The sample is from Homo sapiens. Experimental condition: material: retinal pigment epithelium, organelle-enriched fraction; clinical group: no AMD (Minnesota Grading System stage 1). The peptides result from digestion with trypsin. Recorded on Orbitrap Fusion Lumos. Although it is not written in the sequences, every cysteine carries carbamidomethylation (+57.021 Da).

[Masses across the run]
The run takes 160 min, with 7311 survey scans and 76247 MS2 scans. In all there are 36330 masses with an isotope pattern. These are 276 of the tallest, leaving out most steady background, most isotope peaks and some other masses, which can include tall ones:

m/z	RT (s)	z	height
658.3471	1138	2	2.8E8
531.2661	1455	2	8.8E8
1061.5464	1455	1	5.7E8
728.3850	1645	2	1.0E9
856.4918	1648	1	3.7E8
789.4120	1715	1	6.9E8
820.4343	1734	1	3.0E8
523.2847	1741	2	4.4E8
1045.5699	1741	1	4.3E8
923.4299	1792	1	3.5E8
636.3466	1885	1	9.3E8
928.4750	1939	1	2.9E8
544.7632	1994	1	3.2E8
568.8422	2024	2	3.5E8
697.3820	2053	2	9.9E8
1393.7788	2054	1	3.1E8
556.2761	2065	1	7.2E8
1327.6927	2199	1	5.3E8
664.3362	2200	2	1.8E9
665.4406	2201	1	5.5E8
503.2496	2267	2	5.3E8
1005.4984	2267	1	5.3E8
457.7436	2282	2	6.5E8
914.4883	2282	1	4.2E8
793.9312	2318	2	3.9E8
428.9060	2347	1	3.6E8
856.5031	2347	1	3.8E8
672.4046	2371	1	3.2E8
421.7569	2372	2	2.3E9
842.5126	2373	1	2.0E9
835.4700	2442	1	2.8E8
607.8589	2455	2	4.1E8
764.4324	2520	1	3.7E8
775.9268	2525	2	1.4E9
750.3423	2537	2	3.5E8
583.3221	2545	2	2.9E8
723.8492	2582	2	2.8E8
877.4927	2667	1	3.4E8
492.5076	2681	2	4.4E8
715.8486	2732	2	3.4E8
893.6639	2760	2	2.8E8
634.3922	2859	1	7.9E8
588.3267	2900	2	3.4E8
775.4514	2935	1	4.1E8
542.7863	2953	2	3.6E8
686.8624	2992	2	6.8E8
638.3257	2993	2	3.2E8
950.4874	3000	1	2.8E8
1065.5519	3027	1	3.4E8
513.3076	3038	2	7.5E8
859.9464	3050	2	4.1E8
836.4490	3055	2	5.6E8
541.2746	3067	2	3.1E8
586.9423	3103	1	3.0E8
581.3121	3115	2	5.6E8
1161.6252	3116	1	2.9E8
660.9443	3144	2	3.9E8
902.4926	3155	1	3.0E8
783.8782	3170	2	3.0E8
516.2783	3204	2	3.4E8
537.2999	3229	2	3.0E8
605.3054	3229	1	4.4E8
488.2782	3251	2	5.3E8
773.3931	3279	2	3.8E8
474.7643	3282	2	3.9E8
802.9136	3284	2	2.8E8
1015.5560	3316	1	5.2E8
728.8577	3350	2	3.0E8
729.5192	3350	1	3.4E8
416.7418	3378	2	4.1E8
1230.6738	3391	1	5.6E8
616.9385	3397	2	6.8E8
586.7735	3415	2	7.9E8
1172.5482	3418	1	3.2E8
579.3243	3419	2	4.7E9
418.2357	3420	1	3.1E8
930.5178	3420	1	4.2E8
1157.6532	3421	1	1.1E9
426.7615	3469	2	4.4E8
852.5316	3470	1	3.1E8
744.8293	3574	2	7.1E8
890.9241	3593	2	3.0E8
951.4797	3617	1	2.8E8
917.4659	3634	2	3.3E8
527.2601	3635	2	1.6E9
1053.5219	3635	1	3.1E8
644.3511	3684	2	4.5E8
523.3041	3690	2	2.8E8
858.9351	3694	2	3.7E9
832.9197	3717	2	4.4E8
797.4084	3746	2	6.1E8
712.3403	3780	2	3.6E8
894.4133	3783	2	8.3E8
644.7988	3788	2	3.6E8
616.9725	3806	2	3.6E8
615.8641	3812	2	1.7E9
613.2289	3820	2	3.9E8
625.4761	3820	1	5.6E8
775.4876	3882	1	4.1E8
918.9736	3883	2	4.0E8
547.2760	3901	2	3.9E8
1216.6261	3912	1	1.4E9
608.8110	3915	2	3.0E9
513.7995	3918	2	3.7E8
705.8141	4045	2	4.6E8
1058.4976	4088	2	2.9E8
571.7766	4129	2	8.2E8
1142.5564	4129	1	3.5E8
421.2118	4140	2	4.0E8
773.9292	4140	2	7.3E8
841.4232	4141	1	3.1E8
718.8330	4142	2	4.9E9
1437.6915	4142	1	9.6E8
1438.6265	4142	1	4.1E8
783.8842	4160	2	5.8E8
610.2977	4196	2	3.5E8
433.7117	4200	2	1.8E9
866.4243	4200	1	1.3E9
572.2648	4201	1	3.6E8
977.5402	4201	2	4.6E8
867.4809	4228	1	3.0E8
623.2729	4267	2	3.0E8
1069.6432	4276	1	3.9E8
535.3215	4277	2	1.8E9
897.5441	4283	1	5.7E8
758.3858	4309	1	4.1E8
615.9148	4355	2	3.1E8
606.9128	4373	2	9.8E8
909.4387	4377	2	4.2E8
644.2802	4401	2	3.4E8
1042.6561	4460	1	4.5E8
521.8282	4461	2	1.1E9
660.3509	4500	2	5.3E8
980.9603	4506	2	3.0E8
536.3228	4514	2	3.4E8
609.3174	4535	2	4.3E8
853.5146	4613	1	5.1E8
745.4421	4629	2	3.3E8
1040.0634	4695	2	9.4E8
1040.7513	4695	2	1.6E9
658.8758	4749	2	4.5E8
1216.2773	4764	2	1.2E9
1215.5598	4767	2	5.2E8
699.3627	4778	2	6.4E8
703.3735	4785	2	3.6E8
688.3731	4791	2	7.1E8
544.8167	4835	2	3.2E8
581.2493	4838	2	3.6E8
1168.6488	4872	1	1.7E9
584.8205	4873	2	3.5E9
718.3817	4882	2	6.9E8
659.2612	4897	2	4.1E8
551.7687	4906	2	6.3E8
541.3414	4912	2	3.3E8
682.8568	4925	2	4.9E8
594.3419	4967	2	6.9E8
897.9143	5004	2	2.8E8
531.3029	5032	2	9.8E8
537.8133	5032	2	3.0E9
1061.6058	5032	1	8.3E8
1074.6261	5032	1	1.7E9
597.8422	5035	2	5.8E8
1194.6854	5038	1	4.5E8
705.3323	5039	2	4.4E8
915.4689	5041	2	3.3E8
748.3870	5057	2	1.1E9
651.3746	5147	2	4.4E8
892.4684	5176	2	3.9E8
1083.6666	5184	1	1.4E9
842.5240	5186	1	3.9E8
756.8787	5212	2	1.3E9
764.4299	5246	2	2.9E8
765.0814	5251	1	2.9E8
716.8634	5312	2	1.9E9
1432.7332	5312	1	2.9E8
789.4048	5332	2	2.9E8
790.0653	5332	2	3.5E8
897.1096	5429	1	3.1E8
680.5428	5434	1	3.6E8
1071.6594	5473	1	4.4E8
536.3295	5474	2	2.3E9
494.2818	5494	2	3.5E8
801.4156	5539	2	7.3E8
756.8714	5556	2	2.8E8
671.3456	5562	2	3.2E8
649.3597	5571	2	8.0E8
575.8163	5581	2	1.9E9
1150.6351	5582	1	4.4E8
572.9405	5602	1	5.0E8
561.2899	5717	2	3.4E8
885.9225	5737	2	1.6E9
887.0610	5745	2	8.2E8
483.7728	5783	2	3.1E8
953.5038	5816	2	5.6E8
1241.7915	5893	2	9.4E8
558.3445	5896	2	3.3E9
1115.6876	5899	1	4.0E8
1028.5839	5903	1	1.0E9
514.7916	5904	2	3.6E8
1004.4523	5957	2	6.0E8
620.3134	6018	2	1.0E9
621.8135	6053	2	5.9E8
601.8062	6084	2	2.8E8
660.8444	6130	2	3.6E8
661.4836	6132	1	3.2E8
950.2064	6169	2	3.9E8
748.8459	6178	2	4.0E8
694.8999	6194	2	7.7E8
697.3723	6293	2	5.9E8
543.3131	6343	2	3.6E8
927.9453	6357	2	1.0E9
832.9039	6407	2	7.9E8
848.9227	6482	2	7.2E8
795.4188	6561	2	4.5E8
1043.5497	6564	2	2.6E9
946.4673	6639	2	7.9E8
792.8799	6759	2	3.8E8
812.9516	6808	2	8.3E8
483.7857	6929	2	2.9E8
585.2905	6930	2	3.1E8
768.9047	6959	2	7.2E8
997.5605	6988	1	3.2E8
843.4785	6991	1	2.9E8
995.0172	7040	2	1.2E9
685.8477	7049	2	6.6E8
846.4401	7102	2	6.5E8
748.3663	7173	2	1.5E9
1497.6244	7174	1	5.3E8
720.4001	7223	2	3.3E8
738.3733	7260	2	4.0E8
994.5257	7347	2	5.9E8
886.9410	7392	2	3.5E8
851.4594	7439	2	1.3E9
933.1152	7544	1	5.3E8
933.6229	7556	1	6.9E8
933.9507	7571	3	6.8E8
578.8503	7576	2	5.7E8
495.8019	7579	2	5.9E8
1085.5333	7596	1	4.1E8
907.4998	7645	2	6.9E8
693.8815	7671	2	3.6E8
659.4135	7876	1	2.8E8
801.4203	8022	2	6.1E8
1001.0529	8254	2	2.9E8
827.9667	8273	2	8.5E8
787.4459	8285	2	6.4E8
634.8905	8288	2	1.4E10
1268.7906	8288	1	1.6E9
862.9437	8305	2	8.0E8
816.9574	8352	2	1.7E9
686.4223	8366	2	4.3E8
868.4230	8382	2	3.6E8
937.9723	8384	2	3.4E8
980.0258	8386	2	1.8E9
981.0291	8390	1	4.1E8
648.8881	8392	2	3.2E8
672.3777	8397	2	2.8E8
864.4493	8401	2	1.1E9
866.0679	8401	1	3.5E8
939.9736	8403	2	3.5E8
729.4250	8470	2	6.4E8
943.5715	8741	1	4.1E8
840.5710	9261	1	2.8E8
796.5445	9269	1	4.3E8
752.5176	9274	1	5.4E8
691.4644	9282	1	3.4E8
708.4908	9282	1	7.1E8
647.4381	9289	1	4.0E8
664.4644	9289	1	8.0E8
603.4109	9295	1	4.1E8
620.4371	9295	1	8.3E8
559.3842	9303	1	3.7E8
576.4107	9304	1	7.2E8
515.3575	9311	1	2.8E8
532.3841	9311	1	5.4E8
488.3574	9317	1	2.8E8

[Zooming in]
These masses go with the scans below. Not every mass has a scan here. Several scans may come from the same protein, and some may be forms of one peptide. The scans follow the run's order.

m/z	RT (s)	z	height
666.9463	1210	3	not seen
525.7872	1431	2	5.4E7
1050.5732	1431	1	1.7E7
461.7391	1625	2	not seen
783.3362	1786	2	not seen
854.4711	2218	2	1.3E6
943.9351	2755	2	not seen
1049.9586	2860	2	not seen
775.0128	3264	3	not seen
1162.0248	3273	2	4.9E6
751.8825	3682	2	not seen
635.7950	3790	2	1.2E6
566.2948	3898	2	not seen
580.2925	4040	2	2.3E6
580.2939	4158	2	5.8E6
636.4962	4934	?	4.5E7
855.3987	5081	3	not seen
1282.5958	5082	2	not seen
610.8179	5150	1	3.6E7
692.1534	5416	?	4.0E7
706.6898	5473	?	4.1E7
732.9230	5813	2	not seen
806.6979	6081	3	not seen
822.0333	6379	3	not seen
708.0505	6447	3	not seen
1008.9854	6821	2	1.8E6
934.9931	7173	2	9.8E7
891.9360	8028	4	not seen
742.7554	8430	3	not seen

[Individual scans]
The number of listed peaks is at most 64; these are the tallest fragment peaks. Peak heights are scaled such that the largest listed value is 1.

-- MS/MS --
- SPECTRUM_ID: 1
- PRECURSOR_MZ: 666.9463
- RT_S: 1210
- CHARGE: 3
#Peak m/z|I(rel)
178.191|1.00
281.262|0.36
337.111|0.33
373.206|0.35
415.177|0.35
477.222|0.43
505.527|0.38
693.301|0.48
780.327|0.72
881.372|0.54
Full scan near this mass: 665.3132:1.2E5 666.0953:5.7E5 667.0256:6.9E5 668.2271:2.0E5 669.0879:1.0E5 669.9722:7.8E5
Ion assignments: [(477.222, "y4"), (693.301, "y6 +SE"), (780.327, "y7 +S"), (881.372, "y8 +T")]
What it could be:
1. KAENSSNEEETSSEGNMR (tentative, 60%)
2. another sequence or form (tentative, 40%)

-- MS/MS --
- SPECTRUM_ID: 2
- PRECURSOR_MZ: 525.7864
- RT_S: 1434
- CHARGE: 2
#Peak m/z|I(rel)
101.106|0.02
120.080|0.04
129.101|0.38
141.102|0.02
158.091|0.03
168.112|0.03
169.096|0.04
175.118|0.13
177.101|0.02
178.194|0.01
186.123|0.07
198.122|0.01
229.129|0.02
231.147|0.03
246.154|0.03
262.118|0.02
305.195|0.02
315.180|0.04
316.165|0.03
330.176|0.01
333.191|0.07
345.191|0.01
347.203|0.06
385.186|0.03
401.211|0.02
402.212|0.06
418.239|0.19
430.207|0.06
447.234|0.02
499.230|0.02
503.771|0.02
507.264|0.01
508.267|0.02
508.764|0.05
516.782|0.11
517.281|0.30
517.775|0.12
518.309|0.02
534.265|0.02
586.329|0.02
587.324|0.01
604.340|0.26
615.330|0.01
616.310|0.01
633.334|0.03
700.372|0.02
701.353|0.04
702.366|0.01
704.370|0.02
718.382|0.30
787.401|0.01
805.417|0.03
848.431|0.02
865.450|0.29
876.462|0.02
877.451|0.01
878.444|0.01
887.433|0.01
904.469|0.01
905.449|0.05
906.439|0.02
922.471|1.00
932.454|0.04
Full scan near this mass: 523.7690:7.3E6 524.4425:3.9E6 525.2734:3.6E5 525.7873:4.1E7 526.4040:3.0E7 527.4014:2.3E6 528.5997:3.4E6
Ion assignments: [(175.118, "y1 +R"), (246.154, "y2 +A"), (347.203, "y3 +T"), (418.239, "y4 +A"), (604.340, "y6 +SV"), (718.382, "y7 +N"), (865.450, "y8 +F"), (922.471, "y9 +G"), (186.123, "b2 +KG"), (333.191, "b3 +F"), (447.234, "b4 +N"), (534.265, "b5 +S"), (633.334, "b6 +V"), (704.370, "b7 +A"), (805.417, "b8 +T"), (876.462, "b9 +A"), (158.091, "y1-NH3"), (229.129, "y2-NH3"), (330.176, "y3-NH3"), (401.211, "y4-NH3"), (586.329, "y6-H2O"), (700.372, "y7-H2O"), (701.353, "y7-NH3"), (848.431, "y8-NH3"), (904.469, "y9-H2O"), (905.449, "y9-NH3"), (168.112, "b2-H2O"), (169.096, "b2-NH3"), (315.180, "b3-H2O"), (316.165, "b3-NH3"), (430.207, "b4-NH3"), (616.310, "b6-NH3"), (787.401, "b8-H2O"), (101.106, "a1"), (305.195, "a3"), (516.782, "p-H2O^2"), (262.118, "FN internal"), (120.080, "immonium F")]
What it could be:
1. KGFNSVATAR (confident, 99%)

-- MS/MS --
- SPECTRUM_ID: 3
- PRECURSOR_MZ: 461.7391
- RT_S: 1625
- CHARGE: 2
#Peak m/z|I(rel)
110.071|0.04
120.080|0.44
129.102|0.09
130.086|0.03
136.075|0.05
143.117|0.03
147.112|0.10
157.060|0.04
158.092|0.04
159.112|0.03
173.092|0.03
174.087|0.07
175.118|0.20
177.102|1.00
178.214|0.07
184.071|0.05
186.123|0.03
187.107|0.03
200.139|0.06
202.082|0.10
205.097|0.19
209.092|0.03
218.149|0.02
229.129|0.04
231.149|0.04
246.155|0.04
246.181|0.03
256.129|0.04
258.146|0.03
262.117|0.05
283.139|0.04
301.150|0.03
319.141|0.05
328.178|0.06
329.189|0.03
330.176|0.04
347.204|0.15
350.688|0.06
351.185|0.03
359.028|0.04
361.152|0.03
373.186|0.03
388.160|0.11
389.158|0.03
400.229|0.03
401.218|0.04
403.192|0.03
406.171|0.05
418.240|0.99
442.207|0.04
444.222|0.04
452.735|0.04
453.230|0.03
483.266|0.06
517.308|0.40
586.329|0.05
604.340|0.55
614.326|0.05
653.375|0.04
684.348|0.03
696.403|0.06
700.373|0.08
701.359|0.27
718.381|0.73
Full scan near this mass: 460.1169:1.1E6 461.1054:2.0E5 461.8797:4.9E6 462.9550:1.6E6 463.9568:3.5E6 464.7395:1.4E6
Compared with scan 2, the neutral mass is about 128.09 Da lighter. Recurring here: scan 2's y1, y2, y3, y4, y6 and y7. Moved by the same mass: that scan's b3 to 205.097 (b2 here), b4 to 319.141 (b3 here), b5 to 406.171 (b4 here).
Ion assignments: [(175.118, "y1 +R"), (246.155, "y2 +A"), (347.204, "y3 +T"), (418.240, "y4 +A"), (517.308, "y5 +V"), (604.340, "y6 +S"), (718.381, "y7 +N"), (205.097, "b2 +GF"), (319.141, "b3 +N"), (406.171, "b4 +S"), (158.092, "y1-NH3"), (229.129, "y2-NH3"), (329.189, "y3-H2O"), (330.176, "y3-NH3"), (400.229, "y4-H2O"), (586.329, "y6-H2O"), (700.373, "y7-H2O"), (701.359, "y7-NH3"), (350.688, "y7-H2O^2"), (351.185, "y7-NH3^2"), (388.160, "b4-H2O"), (177.102, "a2"), (452.735, "p-H2O^2"), (453.230, "p-NH3^2"), (159.112, "SV-CO internal"), (173.092, "AT internal"), (174.087, "NS-CO internal"), (184.071, "NS-H2O internal"), (187.107, "SV internal"), (202.082, "NS internal"), (258.146, "SVA internal"), (262.117, "FN internal"), (283.139, "NSV-H2O internal"), (301.150, "NSV internal"), (120.080, "immonium F")]
What it could be:
1. GFNSVATAR (confident, 99%)

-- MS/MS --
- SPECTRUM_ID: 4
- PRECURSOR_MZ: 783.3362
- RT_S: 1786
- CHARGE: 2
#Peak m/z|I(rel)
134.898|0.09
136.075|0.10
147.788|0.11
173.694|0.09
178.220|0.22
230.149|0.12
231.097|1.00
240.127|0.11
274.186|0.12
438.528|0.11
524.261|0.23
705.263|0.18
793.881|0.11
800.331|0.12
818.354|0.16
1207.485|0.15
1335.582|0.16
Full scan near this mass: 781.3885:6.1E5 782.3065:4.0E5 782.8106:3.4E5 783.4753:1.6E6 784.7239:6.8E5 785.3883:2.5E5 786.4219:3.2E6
Ion assignments: [(231.097, "y2 +PD"), (705.263, "b6"), (818.354, "b7 +I"), (1207.485, "b10 +QCT"), (1335.582, "b11 +K"), (800.331, "b7-H2O"), (230.149, "TK internal"), (136.075, "immonium Y")]
What it could be:
1. ESGYMHIQCTKPD (fairly confident, 85%)
2. another sequence or form (doubtful, 15%)

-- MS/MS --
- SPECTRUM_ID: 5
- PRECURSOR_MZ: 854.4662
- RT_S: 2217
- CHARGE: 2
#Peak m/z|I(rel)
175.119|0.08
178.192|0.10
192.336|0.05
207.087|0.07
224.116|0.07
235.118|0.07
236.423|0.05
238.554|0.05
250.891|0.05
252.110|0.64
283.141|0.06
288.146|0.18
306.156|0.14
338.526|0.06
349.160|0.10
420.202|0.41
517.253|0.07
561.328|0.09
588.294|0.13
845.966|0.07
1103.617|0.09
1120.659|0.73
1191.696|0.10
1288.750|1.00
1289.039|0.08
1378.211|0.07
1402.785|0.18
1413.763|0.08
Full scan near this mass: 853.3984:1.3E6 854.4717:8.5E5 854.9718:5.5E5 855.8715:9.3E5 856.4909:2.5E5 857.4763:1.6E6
Ion assignments: [(175.119, "y1 +R"), (1120.659, "y10"), (1191.696, "y11 +A"), (1288.750, "y12 +P"), (1402.785, "y13 +N"), (306.156, "b3 +APH"), (420.202, "b4 +N"), (517.253, "b5 +P"), (588.294, "b6 +A"), (1103.617, "y10-NH3"), (288.146, "b3-H2O"), (845.966, "p-NH3^2"), (224.116, "HN-CO internal"), (252.110, "HN internal"), (283.141, "NPA internal")]
What it could be:
1. APHNPAPPTSTVIHIR (fairly confident, 90%)

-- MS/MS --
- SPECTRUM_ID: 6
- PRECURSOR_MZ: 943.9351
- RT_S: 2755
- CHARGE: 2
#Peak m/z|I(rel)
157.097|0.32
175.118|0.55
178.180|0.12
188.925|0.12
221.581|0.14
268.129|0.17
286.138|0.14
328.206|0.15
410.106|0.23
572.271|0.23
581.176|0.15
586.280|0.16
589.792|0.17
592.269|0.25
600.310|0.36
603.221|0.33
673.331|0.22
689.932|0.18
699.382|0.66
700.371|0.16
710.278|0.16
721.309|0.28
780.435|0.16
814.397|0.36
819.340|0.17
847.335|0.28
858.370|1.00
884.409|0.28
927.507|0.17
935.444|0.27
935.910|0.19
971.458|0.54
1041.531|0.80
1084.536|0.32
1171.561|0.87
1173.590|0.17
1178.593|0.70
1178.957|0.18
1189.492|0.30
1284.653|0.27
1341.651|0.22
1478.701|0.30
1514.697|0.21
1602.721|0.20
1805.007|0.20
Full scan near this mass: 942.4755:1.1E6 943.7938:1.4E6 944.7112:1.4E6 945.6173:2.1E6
Ion assignments: [(175.118, "y1 +R"), (592.269, "y5"), (721.309, "y6 +E"), (858.370, "y7 +H"), (971.458, "y8 +L"), (1084.536, "y9 +L"), (1171.561, "y10 +S"), (586.280, "y10^2"), (1284.653, "y11 +I"), (1514.697, "y13 +DD"), (286.138, "b3 +SPT"), (603.221, "b6 +SDD"), (268.129, "b3-H2O"), (157.097, "a2"), (935.444, "p-NH3^2")]
What it could be:
1. SPTSDDISLLHESQSDR (confident, 99%)

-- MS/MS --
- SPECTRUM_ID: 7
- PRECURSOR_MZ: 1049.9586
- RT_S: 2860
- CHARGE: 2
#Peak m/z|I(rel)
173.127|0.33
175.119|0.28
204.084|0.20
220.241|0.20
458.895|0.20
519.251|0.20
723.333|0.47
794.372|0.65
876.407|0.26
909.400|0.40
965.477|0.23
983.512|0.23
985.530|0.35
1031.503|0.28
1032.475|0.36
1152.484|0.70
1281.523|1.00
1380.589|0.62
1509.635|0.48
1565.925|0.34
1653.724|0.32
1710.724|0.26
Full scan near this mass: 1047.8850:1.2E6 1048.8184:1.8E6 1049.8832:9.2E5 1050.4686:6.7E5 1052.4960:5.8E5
Ion assignments: [(175.119, "y1 +R"), (519.251, "y5"), (723.333, "y7 +GF"), (794.372, "y8 +A"), (909.400, "y9 +D"), (1152.484, "y11 +NE"), (1281.523, "y12 +E"), (1380.589, "y13 +V"), (1509.635, "y14 +E"), (1653.724, "y16 +GS"), (1710.724, "y17 +G"), (173.127, "a2")]
What it could be:
1. SLSTGGSEVENEDAGFSAADR (confident, 99%)

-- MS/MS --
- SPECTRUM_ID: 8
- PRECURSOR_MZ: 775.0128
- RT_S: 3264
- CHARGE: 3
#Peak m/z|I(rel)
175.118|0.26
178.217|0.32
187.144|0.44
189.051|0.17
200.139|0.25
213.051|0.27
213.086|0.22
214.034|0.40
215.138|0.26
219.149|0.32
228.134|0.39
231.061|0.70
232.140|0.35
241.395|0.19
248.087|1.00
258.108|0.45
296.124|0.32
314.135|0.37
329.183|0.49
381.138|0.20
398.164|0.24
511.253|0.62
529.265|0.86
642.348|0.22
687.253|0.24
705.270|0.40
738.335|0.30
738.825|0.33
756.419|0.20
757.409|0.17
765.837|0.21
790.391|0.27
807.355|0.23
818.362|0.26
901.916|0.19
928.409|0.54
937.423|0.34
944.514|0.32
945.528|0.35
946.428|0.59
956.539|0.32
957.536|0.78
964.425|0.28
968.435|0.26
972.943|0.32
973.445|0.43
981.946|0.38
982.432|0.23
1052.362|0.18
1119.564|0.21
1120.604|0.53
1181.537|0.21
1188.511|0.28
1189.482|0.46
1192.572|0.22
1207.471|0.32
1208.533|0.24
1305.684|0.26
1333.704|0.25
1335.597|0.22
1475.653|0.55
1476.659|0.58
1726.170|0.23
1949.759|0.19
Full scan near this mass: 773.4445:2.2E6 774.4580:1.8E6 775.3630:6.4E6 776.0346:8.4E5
Relative to scan 4, this peptide measures about 757.36 Da heavier. Recurring here: that scan's b6, b7 and b11.
Ion assignments: [(248.087, "y2 +ND"), (705.270, "b6"), (818.362, "b7 +I"), (1335.597, "b11"), (946.428, "b17^2"), (981.946, "b18^2 +A"), (231.061, "y2-NH3"), (687.253, "b6-H2O"), (928.409, "b8-H2O"), (1189.482, "b10-H2O"), (765.837, "b13-NH3^2"), (937.423, "b17-H2O^2"), (972.943, "b18-H2O^2"), (973.445, "b18-NH3^2"), (314.135, "PDT internal"), (329.183, "GSAL internal")]
What it could be:
1. ESGYMHIQCTKPDTVGSALND (fairly confident, 90%)

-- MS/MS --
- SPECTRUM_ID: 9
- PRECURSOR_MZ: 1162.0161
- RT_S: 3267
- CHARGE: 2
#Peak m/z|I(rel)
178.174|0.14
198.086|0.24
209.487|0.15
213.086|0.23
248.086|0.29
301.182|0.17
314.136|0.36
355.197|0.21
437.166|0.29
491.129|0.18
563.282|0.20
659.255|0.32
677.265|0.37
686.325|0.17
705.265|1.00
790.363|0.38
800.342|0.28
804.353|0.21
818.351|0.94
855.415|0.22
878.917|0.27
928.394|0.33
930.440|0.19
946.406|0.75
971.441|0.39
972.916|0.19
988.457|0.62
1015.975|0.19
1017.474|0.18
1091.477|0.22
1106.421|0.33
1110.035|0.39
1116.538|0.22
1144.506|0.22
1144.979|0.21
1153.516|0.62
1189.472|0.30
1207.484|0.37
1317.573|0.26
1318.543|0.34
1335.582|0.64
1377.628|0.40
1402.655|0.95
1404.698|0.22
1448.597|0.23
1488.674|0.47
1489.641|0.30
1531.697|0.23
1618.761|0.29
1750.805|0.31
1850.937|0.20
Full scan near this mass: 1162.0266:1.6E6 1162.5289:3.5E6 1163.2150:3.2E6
The same neutral mass as scan 8, at another charge and at about the same time. Shared peaks include that scan's b6, b7, b11 and y2.
Ion assignments: [(248.086, "y2 +ND"), (988.457, "y10"), (1116.538, "y11 +K"), (1377.628, "y13 +CT"), (1618.761, "y15 +IQ"), (437.166, "b4"), (705.265, "b6 +MH"), (818.351, "b7 +I"), (946.406, "b8 +Q"), (1207.484, "b10 +CT"), (1335.582, "b11 +K"), (971.441, "y10-NH3"), (1488.674, "y14-NH3"), (800.342, "b7-H2O"), (928.394, "b8-H2O"), (1189.472, "b10-H2O"), (1317.573, "b11-H2O"), (1318.543, "b11-NH3"), (677.265, "a6"), (1153.516, "p-NH3^2"), (213.086, "PD internal"), (314.136, "PDT internal")]
What it could be:
1. ESGYMHIQCTKPDTVGSALND (fairly confident, 90%)

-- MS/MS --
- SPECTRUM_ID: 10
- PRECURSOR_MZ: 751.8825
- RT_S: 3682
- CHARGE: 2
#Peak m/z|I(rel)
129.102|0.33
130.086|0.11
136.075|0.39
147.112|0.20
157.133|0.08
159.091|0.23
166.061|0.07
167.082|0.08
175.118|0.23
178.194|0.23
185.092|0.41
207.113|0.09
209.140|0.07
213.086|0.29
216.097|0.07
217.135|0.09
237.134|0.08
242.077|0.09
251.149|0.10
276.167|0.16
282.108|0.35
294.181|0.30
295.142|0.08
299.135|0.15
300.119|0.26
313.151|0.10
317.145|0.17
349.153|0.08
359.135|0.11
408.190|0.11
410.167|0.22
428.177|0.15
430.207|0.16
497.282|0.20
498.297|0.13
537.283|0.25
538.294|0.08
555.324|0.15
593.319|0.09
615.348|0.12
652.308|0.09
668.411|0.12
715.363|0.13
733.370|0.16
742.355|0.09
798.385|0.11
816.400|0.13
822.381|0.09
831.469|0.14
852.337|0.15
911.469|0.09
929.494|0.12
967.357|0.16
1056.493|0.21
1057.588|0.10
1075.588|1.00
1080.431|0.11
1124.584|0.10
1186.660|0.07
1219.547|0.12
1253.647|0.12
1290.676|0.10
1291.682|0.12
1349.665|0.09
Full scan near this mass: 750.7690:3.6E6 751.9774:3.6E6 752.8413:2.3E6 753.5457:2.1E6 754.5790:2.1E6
Ion assignments: [(147.112, "y1 +K"), (498.297, "y4 +HTI"), (555.324, "y5 +G"), (668.411, "y6 +L"), (831.469, "y7 +Y"), (1075.588, "y9 +PF"), (538.294, "y9^2"), (1290.676, "y11 +SQ"), (213.086, "b2 +DP"), (300.119, "b3 +S"), (428.177, "b4 +Q"), (129.102, "y1-H2O"), (130.086, "y1-NH3"), (1057.588, "y9-H2O"), (593.319, "y10-H2O^2"), (282.108, "b3-H2O"), (410.167, "b4-H2O"), (185.092, "a2"), (216.097, "SQ internal"), (313.151, "PSQ internal"), (408.190, "PFY internal"), (136.075, "immonium Y"), (1291.682, "y11+i")]
What it could be:
1. DPSQPFYLGHTIK (confident, 99%)

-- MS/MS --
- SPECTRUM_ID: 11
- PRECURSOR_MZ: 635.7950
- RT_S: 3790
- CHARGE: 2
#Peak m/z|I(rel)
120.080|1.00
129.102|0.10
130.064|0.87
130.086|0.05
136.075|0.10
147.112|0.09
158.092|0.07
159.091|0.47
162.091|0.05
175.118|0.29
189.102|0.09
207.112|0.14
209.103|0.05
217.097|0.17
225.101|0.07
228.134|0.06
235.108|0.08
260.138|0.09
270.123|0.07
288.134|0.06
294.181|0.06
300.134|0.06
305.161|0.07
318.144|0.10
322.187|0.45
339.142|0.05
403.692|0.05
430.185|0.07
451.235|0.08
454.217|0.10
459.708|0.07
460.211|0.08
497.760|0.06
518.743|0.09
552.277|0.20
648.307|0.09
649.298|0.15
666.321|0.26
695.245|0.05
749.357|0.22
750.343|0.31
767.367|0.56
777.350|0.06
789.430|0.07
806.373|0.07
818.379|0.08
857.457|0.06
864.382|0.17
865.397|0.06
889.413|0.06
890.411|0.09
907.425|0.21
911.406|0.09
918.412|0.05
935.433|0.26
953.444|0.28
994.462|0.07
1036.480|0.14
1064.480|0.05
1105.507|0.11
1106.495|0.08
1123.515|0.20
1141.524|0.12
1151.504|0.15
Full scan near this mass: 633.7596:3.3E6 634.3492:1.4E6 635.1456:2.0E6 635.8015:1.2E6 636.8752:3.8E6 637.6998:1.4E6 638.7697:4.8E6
Ion assignments: [(175.118, "y1 +R"), (322.187, "y2 +F"), (552.277, "y4 +TE"), (666.321, "y5 +N"), (767.367, "y6 +T"), (953.444, "y7 +W"), (1036.480, "y8 +T[-18.0106]"), (518.743, "y8^2"), (1123.515, "y9 +S"), (235.108, "b2 +FS"), (318.144, "b3 +T[-18.0106]"), (158.092, "y1-NH3"), (305.161, "y2-NH3"), (648.307, "y5-H2O"), (649.298, "y5-NH3"), (749.357, "y6-H2O"), (750.343, "y6-NH3"), (935.433, "y7-H2O"), (1105.507, "y9-H2O"), (1106.495, "y9-NH3"), (217.097, "b2-H2O"), (300.134, "b3-H2O"), (207.112, "a2"), (260.138, "WT-CO internal"), (270.123, "T[-18.0106]W internal"), (288.134, "WT internal"), (120.080, "immonium F"), (159.091, "immonium W")]
What it could be:
1. FST[-18.0106]WTNTEFR (fairly confident, 90%)

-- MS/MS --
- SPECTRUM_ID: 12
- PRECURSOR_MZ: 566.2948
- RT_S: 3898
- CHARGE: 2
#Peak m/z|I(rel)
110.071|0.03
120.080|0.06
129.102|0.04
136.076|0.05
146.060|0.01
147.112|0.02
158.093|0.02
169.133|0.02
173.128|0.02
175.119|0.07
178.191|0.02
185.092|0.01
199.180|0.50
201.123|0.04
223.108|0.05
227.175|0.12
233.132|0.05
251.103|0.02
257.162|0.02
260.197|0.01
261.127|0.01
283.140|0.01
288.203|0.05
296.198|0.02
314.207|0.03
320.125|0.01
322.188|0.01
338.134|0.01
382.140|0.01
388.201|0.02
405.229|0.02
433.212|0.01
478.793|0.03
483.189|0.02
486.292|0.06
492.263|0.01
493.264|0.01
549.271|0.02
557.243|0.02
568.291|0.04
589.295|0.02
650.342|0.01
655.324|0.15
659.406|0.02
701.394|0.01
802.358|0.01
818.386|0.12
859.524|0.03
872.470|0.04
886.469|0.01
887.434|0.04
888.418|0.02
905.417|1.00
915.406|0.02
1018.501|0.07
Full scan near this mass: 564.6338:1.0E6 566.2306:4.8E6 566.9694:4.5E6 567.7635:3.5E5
Ion assignments: [(175.119, "y1 +R"), (405.229, "y3 +MV"), (568.291, "y4 +Y"), (655.324, "y5 +S"), (818.386, "y6 +Y"), (905.417, "y7 +S"), (1018.501, "y8 +I"), (227.175, "b2 +LI"), (314.207, "b3 +S"), (158.093, "y1-NH3"), (257.162, "y2-NH3"), (388.201, "y3-NH3"), (296.198, "b3-H2O"), (199.180, "a2"), (173.128, "IS-CO internal"), (201.123, "IS internal"), (223.108, "SY-CO internal"), (251.103, "SY internal"), (320.125, "SYS-H2O internal"), (338.134, "SYS internal"), (382.140, "SYM internal"), (136.076, "immonium Y")]
What it could be:
1. LISYSYMVR (confident, 99%)

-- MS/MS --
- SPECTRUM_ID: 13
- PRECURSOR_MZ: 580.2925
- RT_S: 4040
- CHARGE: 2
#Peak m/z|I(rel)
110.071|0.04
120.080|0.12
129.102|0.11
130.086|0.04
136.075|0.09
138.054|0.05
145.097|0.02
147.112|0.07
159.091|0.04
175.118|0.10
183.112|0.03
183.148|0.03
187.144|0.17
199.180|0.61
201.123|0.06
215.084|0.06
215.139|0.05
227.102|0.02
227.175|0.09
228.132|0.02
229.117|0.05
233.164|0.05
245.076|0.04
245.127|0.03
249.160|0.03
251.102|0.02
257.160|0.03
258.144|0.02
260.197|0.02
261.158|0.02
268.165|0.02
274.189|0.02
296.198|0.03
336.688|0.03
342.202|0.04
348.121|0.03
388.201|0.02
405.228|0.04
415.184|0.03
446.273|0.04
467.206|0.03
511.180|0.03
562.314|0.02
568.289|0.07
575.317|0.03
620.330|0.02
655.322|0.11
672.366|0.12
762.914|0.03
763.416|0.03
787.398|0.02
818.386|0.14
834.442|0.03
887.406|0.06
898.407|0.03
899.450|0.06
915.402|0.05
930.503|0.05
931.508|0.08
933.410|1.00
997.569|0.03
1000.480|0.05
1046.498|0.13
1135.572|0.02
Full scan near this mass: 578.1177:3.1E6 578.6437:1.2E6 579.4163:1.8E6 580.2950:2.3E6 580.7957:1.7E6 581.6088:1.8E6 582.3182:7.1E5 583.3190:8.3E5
Against scan 12, this peptide measures about 28.00 Da heavier. Shared peaks include that scan's b2, y1, y3, y4, y5 and y6. Moved by the same mass: that scan's b3 to 342.202, y7 to 933.410, y8 to 1046.498.
Ion assignments: [(175.118, "y1 +R"), (274.189, "y2 +V"), (405.228, "y3 +M"), (568.289, "y4 +Y"), (655.322, "y5 +S"), (818.386, "y6 +Y"), (933.410, "y7 +S[+27.9949]"), (467.206, "y7^2"), (1046.498, "y8 +I"), (227.175, "b2 +LI"), (342.202, "b3 +S[+27.9949]"), (257.160, "y2-NH3"), (388.201, "y3-NH3"), (915.402, "y7-H2O"), (199.180, "a2"), (201.123, "IS[+27.9949]-CO internal"), (229.117, "IS[+27.9949] internal"), (251.102, "YS internal"), (136.075, "immonium Y")]
What it could be:
1. LIS[+27.9949]YSYMVR (fairly confident, 90%)

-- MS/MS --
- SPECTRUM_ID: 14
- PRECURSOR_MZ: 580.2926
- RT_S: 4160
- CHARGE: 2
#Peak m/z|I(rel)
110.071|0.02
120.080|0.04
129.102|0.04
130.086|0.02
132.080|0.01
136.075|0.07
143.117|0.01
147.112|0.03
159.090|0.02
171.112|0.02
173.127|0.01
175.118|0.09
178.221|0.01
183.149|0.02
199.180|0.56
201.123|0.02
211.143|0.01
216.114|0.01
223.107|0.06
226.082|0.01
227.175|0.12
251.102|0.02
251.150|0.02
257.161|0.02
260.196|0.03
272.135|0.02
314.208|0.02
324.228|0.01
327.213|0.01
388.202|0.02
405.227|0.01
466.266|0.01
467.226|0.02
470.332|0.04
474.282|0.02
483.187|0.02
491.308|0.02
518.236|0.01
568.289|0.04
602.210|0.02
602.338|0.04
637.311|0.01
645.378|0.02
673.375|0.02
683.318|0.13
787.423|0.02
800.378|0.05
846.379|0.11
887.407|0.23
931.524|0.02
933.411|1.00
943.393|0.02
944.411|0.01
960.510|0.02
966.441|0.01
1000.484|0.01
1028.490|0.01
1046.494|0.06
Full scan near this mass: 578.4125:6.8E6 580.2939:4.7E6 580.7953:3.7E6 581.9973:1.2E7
The same precursor as scan 13, but 2 min later. A modification may sit on another residue here, which would move the fragments between the two sites. Recurring here: that scan's b2, y1, y3, y4, y7 and y8.
Ion assignments: [(175.118, "y1 +R"), (405.227, "y3 +MV"), (568.289, "y4 +Y"), (683.318, "y5 +S[+27.9949]"), (846.379, "y6 +Y"), (933.411, "y7 +S"), (1046.494, "y8 +I"), (227.175, "b2 +LI"), (314.208, "b3 +S"), (257.161, "y2-NH3"), (388.202, "y3-NH3"), (1028.490, "y8-H2O"), (199.180, "a2"), (173.127, "IS-CO internal"), (201.123, "IS internal"), (223.107, "SY-CO internal"), (251.102, "SY internal"), (136.075, "immonium Y")]
What it could be:
1. LISYS[+27.9949]YMVR (fairly confident, 90%)

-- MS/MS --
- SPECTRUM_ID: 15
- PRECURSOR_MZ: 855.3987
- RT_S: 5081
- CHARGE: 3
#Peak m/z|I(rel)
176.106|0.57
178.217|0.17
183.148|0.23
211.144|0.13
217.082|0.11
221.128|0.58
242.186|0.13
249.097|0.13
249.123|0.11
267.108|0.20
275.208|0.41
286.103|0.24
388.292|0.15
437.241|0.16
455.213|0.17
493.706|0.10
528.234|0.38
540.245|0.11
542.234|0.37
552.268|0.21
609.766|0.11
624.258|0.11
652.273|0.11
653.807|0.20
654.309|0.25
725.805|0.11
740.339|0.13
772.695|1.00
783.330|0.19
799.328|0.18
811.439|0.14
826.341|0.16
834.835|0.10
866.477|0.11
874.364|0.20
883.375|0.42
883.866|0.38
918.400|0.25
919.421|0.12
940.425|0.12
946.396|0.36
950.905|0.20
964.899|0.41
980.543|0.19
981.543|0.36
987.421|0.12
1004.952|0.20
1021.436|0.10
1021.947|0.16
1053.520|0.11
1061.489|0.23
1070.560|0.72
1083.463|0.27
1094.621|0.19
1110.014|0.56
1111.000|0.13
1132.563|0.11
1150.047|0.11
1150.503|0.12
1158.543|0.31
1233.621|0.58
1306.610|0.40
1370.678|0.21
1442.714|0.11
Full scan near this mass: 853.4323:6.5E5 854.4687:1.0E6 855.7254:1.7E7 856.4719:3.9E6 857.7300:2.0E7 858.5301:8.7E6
Ion assignments: [(275.208, "y2 +KK"), (388.292, "y3 +L"), (866.477, "y7"), (1070.560, "y9 +GF"), (1233.621, "y10 +Y"), (1370.678, "y11 +H"), (940.425, "y15^2"), (1004.952, "y16^2 +E"), (1061.489, "y17^2 +L"), (1110.014, "y18^2 +P"), (1158.543, "y19^2 +P"), (772.695, "y19^3"), (249.123, "b2 +FT"), (221.128, "a2"), (437.241, "PPLE internal"), (455.213, "PLED internal"), (552.268, "PPLED internal")]
What it could be:
1. FTPPLEDSCFHYGFNSNYLKK (confident, 99%)

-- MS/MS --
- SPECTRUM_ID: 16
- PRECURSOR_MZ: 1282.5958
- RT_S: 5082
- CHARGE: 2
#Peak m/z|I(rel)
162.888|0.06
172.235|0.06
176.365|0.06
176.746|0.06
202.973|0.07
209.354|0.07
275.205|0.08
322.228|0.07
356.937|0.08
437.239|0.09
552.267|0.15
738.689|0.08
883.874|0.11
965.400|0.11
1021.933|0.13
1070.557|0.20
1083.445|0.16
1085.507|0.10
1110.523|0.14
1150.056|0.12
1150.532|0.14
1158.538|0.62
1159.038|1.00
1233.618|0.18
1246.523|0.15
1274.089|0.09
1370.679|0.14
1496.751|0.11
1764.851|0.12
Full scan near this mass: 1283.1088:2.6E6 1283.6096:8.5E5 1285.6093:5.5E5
Same neutral mass as scan 15, at another charge and at about the same time. Recurring here: scan 15's y2, y9, y10, y11 and y19^2.
Ion assignments: [(275.205, "y2 +KK"), (1070.557, "y9"), (1233.618, "y10 +Y"), (1370.679, "y11 +H"), (1158.538, "y19^2"), (1274.089, "p-NH3^2"), (437.239, "PPLE internal"), (552.267, "PPLED internal"), (1159.038, "y19^2+i")]
What it could be:
1. FTPPLEDSCFHYGFNSNYLKK (fairly confident, 90%)

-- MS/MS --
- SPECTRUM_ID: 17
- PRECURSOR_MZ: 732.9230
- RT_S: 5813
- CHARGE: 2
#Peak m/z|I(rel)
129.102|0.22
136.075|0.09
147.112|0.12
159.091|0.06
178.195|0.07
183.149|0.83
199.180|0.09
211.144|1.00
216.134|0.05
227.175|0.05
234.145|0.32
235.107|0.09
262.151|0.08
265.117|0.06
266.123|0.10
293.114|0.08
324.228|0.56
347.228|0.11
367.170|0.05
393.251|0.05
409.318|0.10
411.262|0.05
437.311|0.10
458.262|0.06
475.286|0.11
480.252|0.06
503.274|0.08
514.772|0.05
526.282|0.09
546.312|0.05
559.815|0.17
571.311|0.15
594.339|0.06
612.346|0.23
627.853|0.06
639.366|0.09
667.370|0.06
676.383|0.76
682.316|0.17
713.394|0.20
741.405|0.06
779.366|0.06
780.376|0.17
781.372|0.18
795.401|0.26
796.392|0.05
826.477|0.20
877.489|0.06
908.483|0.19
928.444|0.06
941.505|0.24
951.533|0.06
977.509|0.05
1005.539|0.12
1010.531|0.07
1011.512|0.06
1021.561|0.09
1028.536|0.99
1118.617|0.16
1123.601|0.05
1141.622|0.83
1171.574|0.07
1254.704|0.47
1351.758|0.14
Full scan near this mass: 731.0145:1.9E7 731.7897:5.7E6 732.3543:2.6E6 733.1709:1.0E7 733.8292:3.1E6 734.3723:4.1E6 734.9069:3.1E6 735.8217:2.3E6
Ion assignments: [(147.112, "y1 +K"), (234.145, "y2 +S"), (347.228, "y3 +I"), (475.286, "y4 +Q"), (612.346, "y5 +H"), (713.394, "y6 +T"), (826.477, "y7 +L"), (941.505, "y8 +D"), (1028.536, "y9 +S"), (514.772, "y9^2"), (1141.622, "y10 +L"), (571.311, "y10^2"), (1254.704, "y11 +L"), (627.853, "y11^2"), (1351.758, "y12 +P"), (676.383, "y12^2"), (211.144, "b2 +IP"), (324.228, "b3 +L"), (437.311, "b4 +L"), (639.366, "b6 +SD"), (1118.617, "b10"), (559.815, "b10^2"), (129.102, "y1-H2O"), (216.134, "y2-H2O"), (458.262, "y4-NH3"), (594.339, "y5-H2O"), (1010.531, "y9-H2O"), (1011.512, "y9-NH3"), (1123.601, "y10-H2O"), (667.370, "y12-H2O^2"), (183.149, "a2"), (409.318, "a4"), (199.180, "LL-CO internal"), (227.175, "LL internal"), (266.123, "HQ internal"), (367.170, "THQ internal"), (411.262, "PLLS internal"), (480.252, "LTHQ internal"), (526.282, "PLLSD internal")]
What it could be:
1. IPLLSDLTHQISK (confident, 99%)

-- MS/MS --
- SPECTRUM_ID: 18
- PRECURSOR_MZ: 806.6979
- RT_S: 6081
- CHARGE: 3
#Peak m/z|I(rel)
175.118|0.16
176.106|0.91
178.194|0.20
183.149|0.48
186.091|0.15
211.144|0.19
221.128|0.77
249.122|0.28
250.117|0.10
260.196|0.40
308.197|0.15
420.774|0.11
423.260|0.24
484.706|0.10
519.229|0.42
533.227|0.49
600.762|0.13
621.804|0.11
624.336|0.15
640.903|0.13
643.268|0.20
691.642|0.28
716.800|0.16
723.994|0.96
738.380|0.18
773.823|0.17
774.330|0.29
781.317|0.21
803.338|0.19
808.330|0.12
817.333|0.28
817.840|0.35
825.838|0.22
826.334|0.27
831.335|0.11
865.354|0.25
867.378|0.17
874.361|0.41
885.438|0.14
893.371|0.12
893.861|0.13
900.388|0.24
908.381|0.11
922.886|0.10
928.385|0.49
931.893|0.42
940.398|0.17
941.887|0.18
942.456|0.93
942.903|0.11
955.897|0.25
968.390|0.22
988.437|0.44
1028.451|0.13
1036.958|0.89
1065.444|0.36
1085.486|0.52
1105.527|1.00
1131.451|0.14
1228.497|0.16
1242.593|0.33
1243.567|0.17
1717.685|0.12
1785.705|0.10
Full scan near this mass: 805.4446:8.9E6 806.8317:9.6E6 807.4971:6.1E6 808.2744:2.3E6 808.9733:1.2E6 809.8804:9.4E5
Relative to scan 15, this peptide measures about 146.10 Da lighter. The peaks in common include that scan's b2. Shifted by that mass, divided by the ion's charge: scan 15's y15^2 to 867.378 (y14^2 here), y16^2 to 931.893 (y15^2 here), y17^2 to 988.437 (y16^2 here), y18^2 to 1036.958 (y17^2 here), y19^2 to 1085.486 (y18^2 here).
Ion assignments: [(260.196, "y2 +LK"), (423.260, "y3 +Y"), (624.336, "y5 +SN"), (738.380, "y6 +N"), (885.438, "y7 +F"), (942.456, "y8 +G"), (1105.527, "y9 +Y"), (1242.593, "y10 +H"), (621.804, "y10^2"), (867.378, "y14^2"), (931.893, "y15^2 +E"), (988.437, "y16^2 +L"), (1036.958, "y17^2 +P"), (691.642, "y17^3"), (1085.486, "y18^2 +P"), (723.994, "y18^3"), (249.122, "b2 +FT"), (922.886, "y15-H2O^2"), (1028.451, "y17-NH3^2"), (221.128, "a2"), (308.197, "PPL internal")]
What it could be:
1. FTPPLED[-18.0106]SCFHYGFNSNYLK (leaning, 70%)
2. FTPPLEDS[-18.0106]CFHYGFNSNYLK (doubtful, 20%)
3. another sequence or form (doubtful, 10%)

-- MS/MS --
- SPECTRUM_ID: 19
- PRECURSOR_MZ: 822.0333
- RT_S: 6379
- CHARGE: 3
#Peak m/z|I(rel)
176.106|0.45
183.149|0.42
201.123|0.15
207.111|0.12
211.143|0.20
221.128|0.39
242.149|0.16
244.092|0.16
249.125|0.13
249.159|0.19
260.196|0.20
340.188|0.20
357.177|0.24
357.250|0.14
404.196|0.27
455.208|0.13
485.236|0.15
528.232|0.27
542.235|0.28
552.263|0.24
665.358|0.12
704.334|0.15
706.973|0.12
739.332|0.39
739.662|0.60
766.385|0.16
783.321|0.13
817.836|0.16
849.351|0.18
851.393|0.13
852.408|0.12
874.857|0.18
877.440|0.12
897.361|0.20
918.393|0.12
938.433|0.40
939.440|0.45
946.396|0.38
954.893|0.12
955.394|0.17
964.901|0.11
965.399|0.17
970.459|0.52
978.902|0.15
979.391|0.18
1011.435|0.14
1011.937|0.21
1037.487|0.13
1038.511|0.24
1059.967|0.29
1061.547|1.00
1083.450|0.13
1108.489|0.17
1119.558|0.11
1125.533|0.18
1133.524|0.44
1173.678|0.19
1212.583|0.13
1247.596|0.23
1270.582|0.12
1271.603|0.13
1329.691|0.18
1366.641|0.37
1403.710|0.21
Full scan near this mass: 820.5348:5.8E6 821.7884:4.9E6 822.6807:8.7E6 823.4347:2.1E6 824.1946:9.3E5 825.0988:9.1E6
Ion assignments: [(260.196, "y2 +LK"), (970.459, "y8"), (1133.524, "y9 +Y"), (1270.582, "y10 +H"), (954.893, "y15^2"), (1011.435, "y16^2 +L"), (1059.967, "y17^2 +P"), (706.973, "y17^3"), (1108.489, "y18^2 +P"), (739.332, "y18^3"), (249.125, "b2 +FT"), (955.394, "b16-H2O^2"), (221.128, "a2"), (340.188, "PLE internal"), (552.263, "PPLED internal"), (739.662, "y18^3+i"), (1011.937, "y16^2+i")]
What it could be:
1. FTPPLEDSCFHYGFNS[+27.9949]NYLK (doubtful, 35%)
2. another sequence or form (leaning, 65%)

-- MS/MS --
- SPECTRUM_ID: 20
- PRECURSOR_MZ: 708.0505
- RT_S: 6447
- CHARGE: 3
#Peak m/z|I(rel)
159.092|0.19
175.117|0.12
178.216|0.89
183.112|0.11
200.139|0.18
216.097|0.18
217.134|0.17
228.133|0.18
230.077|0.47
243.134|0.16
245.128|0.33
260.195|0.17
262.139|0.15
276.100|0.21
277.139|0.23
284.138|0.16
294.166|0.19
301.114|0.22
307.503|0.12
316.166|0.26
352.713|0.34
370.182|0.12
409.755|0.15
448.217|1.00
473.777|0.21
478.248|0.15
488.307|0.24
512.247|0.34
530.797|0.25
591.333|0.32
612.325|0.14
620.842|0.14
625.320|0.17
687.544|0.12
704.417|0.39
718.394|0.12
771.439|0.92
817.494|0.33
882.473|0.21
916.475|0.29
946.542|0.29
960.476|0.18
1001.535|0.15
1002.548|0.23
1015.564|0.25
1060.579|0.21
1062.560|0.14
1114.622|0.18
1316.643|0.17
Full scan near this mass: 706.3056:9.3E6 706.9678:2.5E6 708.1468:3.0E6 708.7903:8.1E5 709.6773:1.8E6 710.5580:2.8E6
Ion assignments: [(260.195, "y2 +LK"), (488.307, "y4 +LD"), (771.439, "y6 +PW"), (1062.560, "y8 +YQ"), (294.166, "b2 +HR"), (478.248, "b4 +PS"), (591.333, "b5 +L"), (704.417, "b6 +L"), (352.713, "b6^2"), (817.494, "b7 +L"), (946.542, "b8 +E"), (473.777, "b8^2"), (1060.579, "b9 +N"), (530.797, "b9^2"), (612.325, "b10^2 +Y"), (882.473, "y7-NH3"), (277.139, "b2-NH3"), (512.247, "PWLD internal"), (159.092, "immonium W")]
What it could be:
1. HRPSLLLENYQPWLDLK (confident, 99%)

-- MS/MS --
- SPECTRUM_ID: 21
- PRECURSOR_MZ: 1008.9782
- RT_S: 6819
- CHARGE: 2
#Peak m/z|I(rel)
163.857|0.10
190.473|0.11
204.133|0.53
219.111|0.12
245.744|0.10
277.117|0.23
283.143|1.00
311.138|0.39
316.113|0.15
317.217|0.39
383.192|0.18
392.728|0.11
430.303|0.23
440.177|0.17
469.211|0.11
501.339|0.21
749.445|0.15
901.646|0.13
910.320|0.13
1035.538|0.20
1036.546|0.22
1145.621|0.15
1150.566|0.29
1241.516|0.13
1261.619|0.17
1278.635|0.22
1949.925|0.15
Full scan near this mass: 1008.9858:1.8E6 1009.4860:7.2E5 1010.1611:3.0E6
Ion assignments: [(204.133, "y2 +GK"), (317.217, "y3 +L"), (430.303, "y4 +L"), (501.339, "y5 +A"), (749.445, "y7 +TF"), (1035.538, "y10 +GND"), (1150.566, "y11 +D"), (1278.635, "y12 +Q"), (311.138, "b2 +YF"), (440.177, "b3 +E"), (1261.619, "y12-NH3"), (283.143, "a2"), (219.111, "FA internal"), (277.117, "FE internal"), (316.113, "EEG internal"), (1036.546, "y10+i")]
What it could be:
1. YFEEGLQDGNDTFALLGK (confident, 99%)

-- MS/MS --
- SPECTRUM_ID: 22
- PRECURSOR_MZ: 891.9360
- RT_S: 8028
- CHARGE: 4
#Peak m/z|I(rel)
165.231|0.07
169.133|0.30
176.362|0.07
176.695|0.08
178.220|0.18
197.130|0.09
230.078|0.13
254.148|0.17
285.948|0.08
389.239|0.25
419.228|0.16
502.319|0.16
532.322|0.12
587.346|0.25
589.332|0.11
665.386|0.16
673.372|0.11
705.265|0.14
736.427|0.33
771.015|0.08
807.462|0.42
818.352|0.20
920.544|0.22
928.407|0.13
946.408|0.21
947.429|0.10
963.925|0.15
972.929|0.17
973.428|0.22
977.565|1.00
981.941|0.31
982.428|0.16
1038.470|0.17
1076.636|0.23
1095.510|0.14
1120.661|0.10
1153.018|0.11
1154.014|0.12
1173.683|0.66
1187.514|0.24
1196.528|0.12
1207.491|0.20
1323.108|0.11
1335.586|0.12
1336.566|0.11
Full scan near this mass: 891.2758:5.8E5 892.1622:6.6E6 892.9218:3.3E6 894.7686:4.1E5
Against scan 9, this peptide measures about 1241.70 Da heavier. Recurring here: that scan's b6, b7, b8, b10 and b11.
Ion assignments: [(389.239, "y3 +LEK"), (502.319, "y4 +I"), (665.386, "y5 +Y"), (736.427, "y6 +A"), (807.462, "y7 +A"), (920.544, "y8 +L"), (977.565, "y9 +G"), (1076.636, "y10 +V"), (1173.683, "y11 +P"), (587.346, "y11^2"), (705.265, "b6"), (818.352, "b7 +I"), (946.408, "b8 +Q"), (1207.491, "b10 +CT"), (1335.586, "b11 +K"), (981.941, "b18^2"), (1038.470, "b19^2 +L"), (1095.510, "b20^2 +N"), (1153.018, "b21^2 +D"), (1196.528, "b22^2 +S"), (1323.108, "b25^2 +PVG"), (928.407, "b8-H2O"), (972.929, "b18-H2O^2"), (973.428, "b18-NH3^2"), (1187.514, "b22-H2O^2"), (169.133, "PV-CO internal"), (197.130, "PV internal"), (230.078, "ND internal"), (254.148, "PVG internal"), (419.228, "LAAY internal")]
What it could be:
1. ESGYMHIQCTKPDTVGSALNDSPVGLAAYILEK (confident, 99%)

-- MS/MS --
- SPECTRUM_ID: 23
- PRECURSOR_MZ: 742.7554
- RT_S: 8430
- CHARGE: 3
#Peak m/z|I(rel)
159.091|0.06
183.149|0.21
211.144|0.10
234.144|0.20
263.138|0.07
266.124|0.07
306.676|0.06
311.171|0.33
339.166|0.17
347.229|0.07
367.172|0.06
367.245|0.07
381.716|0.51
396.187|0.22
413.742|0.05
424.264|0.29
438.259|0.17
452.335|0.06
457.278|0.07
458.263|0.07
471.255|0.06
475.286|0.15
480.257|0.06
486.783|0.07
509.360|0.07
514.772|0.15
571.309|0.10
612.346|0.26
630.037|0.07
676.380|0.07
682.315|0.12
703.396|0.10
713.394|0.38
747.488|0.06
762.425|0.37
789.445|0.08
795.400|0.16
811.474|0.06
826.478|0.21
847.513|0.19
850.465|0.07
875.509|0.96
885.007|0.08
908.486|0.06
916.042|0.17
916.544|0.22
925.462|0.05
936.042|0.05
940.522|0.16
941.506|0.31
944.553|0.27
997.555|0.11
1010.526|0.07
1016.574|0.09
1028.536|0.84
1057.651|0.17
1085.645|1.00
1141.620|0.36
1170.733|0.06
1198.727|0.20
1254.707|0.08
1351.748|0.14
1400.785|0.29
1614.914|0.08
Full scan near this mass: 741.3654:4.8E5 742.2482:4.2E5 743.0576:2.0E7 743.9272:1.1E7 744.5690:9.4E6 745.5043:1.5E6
Against scan 17, this peptide measures about 761.41 Da heavier. Shared peaks include that scan's y8, y9, y9^2, y10, y10^2, y11, y12 and y12^2. Shifted by that mass, divided by the ion's charge: scan 17's b3 to 1085.645 (b11 here), b4 to 1198.727 (b12 here), b6 to 1400.785 (b14 here), b10^2 to 940.522 (b18^2 here).
Ion assignments: [(234.144, "y2 +SK"), (347.229, "y3 +I"), (475.286, "y4 +Q"), (612.346, "y5 +H"), (306.676, "y5^2"), (713.394, "y6 +T"), (826.478, "y7 +L"), (413.742, "y7^2"), (941.506, "y8 +D"), (471.255, "y8^2"), (1028.536, "y9 +S"), (514.772, "y9^2"), (1141.620, "y10 +L"), (571.309, "y10^2"), (1254.707, "y11 +L"), (1351.748, "y12 +P"), (676.380, "y12^2"), (916.042, "y16^2"), (944.553, "y17^2 +G"), (339.166, "b4"), (396.187, "b5 +G"), (762.425, "b8 +PIR"), (381.716, "b8^2"), (875.509, "b9 +I"), (438.259, "b9^2"), (486.783, "b10^2 +P"), (1085.645, "b11 +L"), (1198.727, "b12 +L"), (1400.785, "b14 +SD"), (1614.914, "b16 +LT"), (940.522, "b18^2 +HQ"), (457.278, "y4-H2O"), (458.263, "y4-NH3"), (1010.526, "y9-H2O"), (936.042, "y17-NH3^2"), (311.171, "a4"), (847.513, "a9"), (1057.651, "a11"), (1170.733, "a12"), (183.149, "PI-CO internal"), (211.144, "PI internal"), (266.124, "HQ internal"), (367.172, "THQ internal"), (367.245, "PIR internal"), (424.264, "GPIR internal"), (480.257, "LTHQ internal"), (916.544, "y16^2+i")]
What it could be:
1. [-17.0265]-QGGLGPIRIPLLSDLTHQISK (confident, 99%)

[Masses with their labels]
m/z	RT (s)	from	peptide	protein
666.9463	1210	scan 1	KAENSSNEEETSSEGNMR (uncertain)	SPARCL1, if the peptide is right
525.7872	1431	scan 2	KGFNSVATAR	EPHX1
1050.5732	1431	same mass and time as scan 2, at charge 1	KGFNSVATAR	EPHX1
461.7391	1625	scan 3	GFNSVATAR	EPHX1
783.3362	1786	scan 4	ESGYMHIQCTKPD	EPHX1
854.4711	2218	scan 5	APHNPAPPTSTVIHIR	IFITM3
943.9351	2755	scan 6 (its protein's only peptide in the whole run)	SPTSDDISLLHESQSDR	RNF11 (rests on one peptide)
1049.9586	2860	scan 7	SLSTGGSEVENEDAGFSAADR	TBC1D14
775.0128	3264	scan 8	ESGYMHIQCTKPDTVGSALND	EPHX1
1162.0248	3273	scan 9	ESGYMHIQCTKPDTVGSALND	EPHX1
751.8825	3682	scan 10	DPSQPFYLGHTIK	C1GALT1C1
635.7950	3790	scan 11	FST[-18.0106]WTNTEFR	EPHX1
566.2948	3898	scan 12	LISYSYMVR	EPHX1
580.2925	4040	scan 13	LIS[+27.9949]YSYMVR	EPHX1
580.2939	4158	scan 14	LISYS[+27.9949]YMVR	EPHX1
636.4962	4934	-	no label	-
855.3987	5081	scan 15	FTPPLEDSCFHYGFNSNYLKK	EPHX1
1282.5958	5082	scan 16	FTPPLEDSCFHYGFNSNYLKK	EPHX1
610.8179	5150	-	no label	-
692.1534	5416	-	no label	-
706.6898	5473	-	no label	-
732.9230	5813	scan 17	IPLLSDLTHQISK	PRDX4
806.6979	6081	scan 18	FTPPLED[-18.0106]SCFHYGFNSNYLK (site uncertain)	EPHX1
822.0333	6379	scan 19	FTPPLEDSCFHYGFNS[+27.9949]NYLK (only a guess)	EPHX1, if the peptide is right
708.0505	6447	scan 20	HRPSLLLENYQPWLDLK	SNX14
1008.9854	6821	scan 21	YFEEGLQDGNDTFALLGK	TTC21B
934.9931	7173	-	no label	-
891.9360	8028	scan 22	ESGYMHIQCTKPDTVGSALNDSPVGLAAYILEK	EPHX1
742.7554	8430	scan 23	[-17.0265]-QGGLGPIRIPLLSDLTHQISK	PRDX4

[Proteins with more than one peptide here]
- Scans 2, 3, 4, 8, 9, 11, 12, 13, 14, 15, 16, 18 and 22: 9 peptides of Epoxide hydrolase 1 (EPHX1, P07099). These scans cover residues 72-92, 197-206, 296-338 and 420-428 of its 455 residues. Scan 19 may belong here too.
- Scans 17 and 23: 2 peptides of Peroxiredoxin-4 (PRDX4, Q13162). These scans cover residues 166-186 of its 271 residues.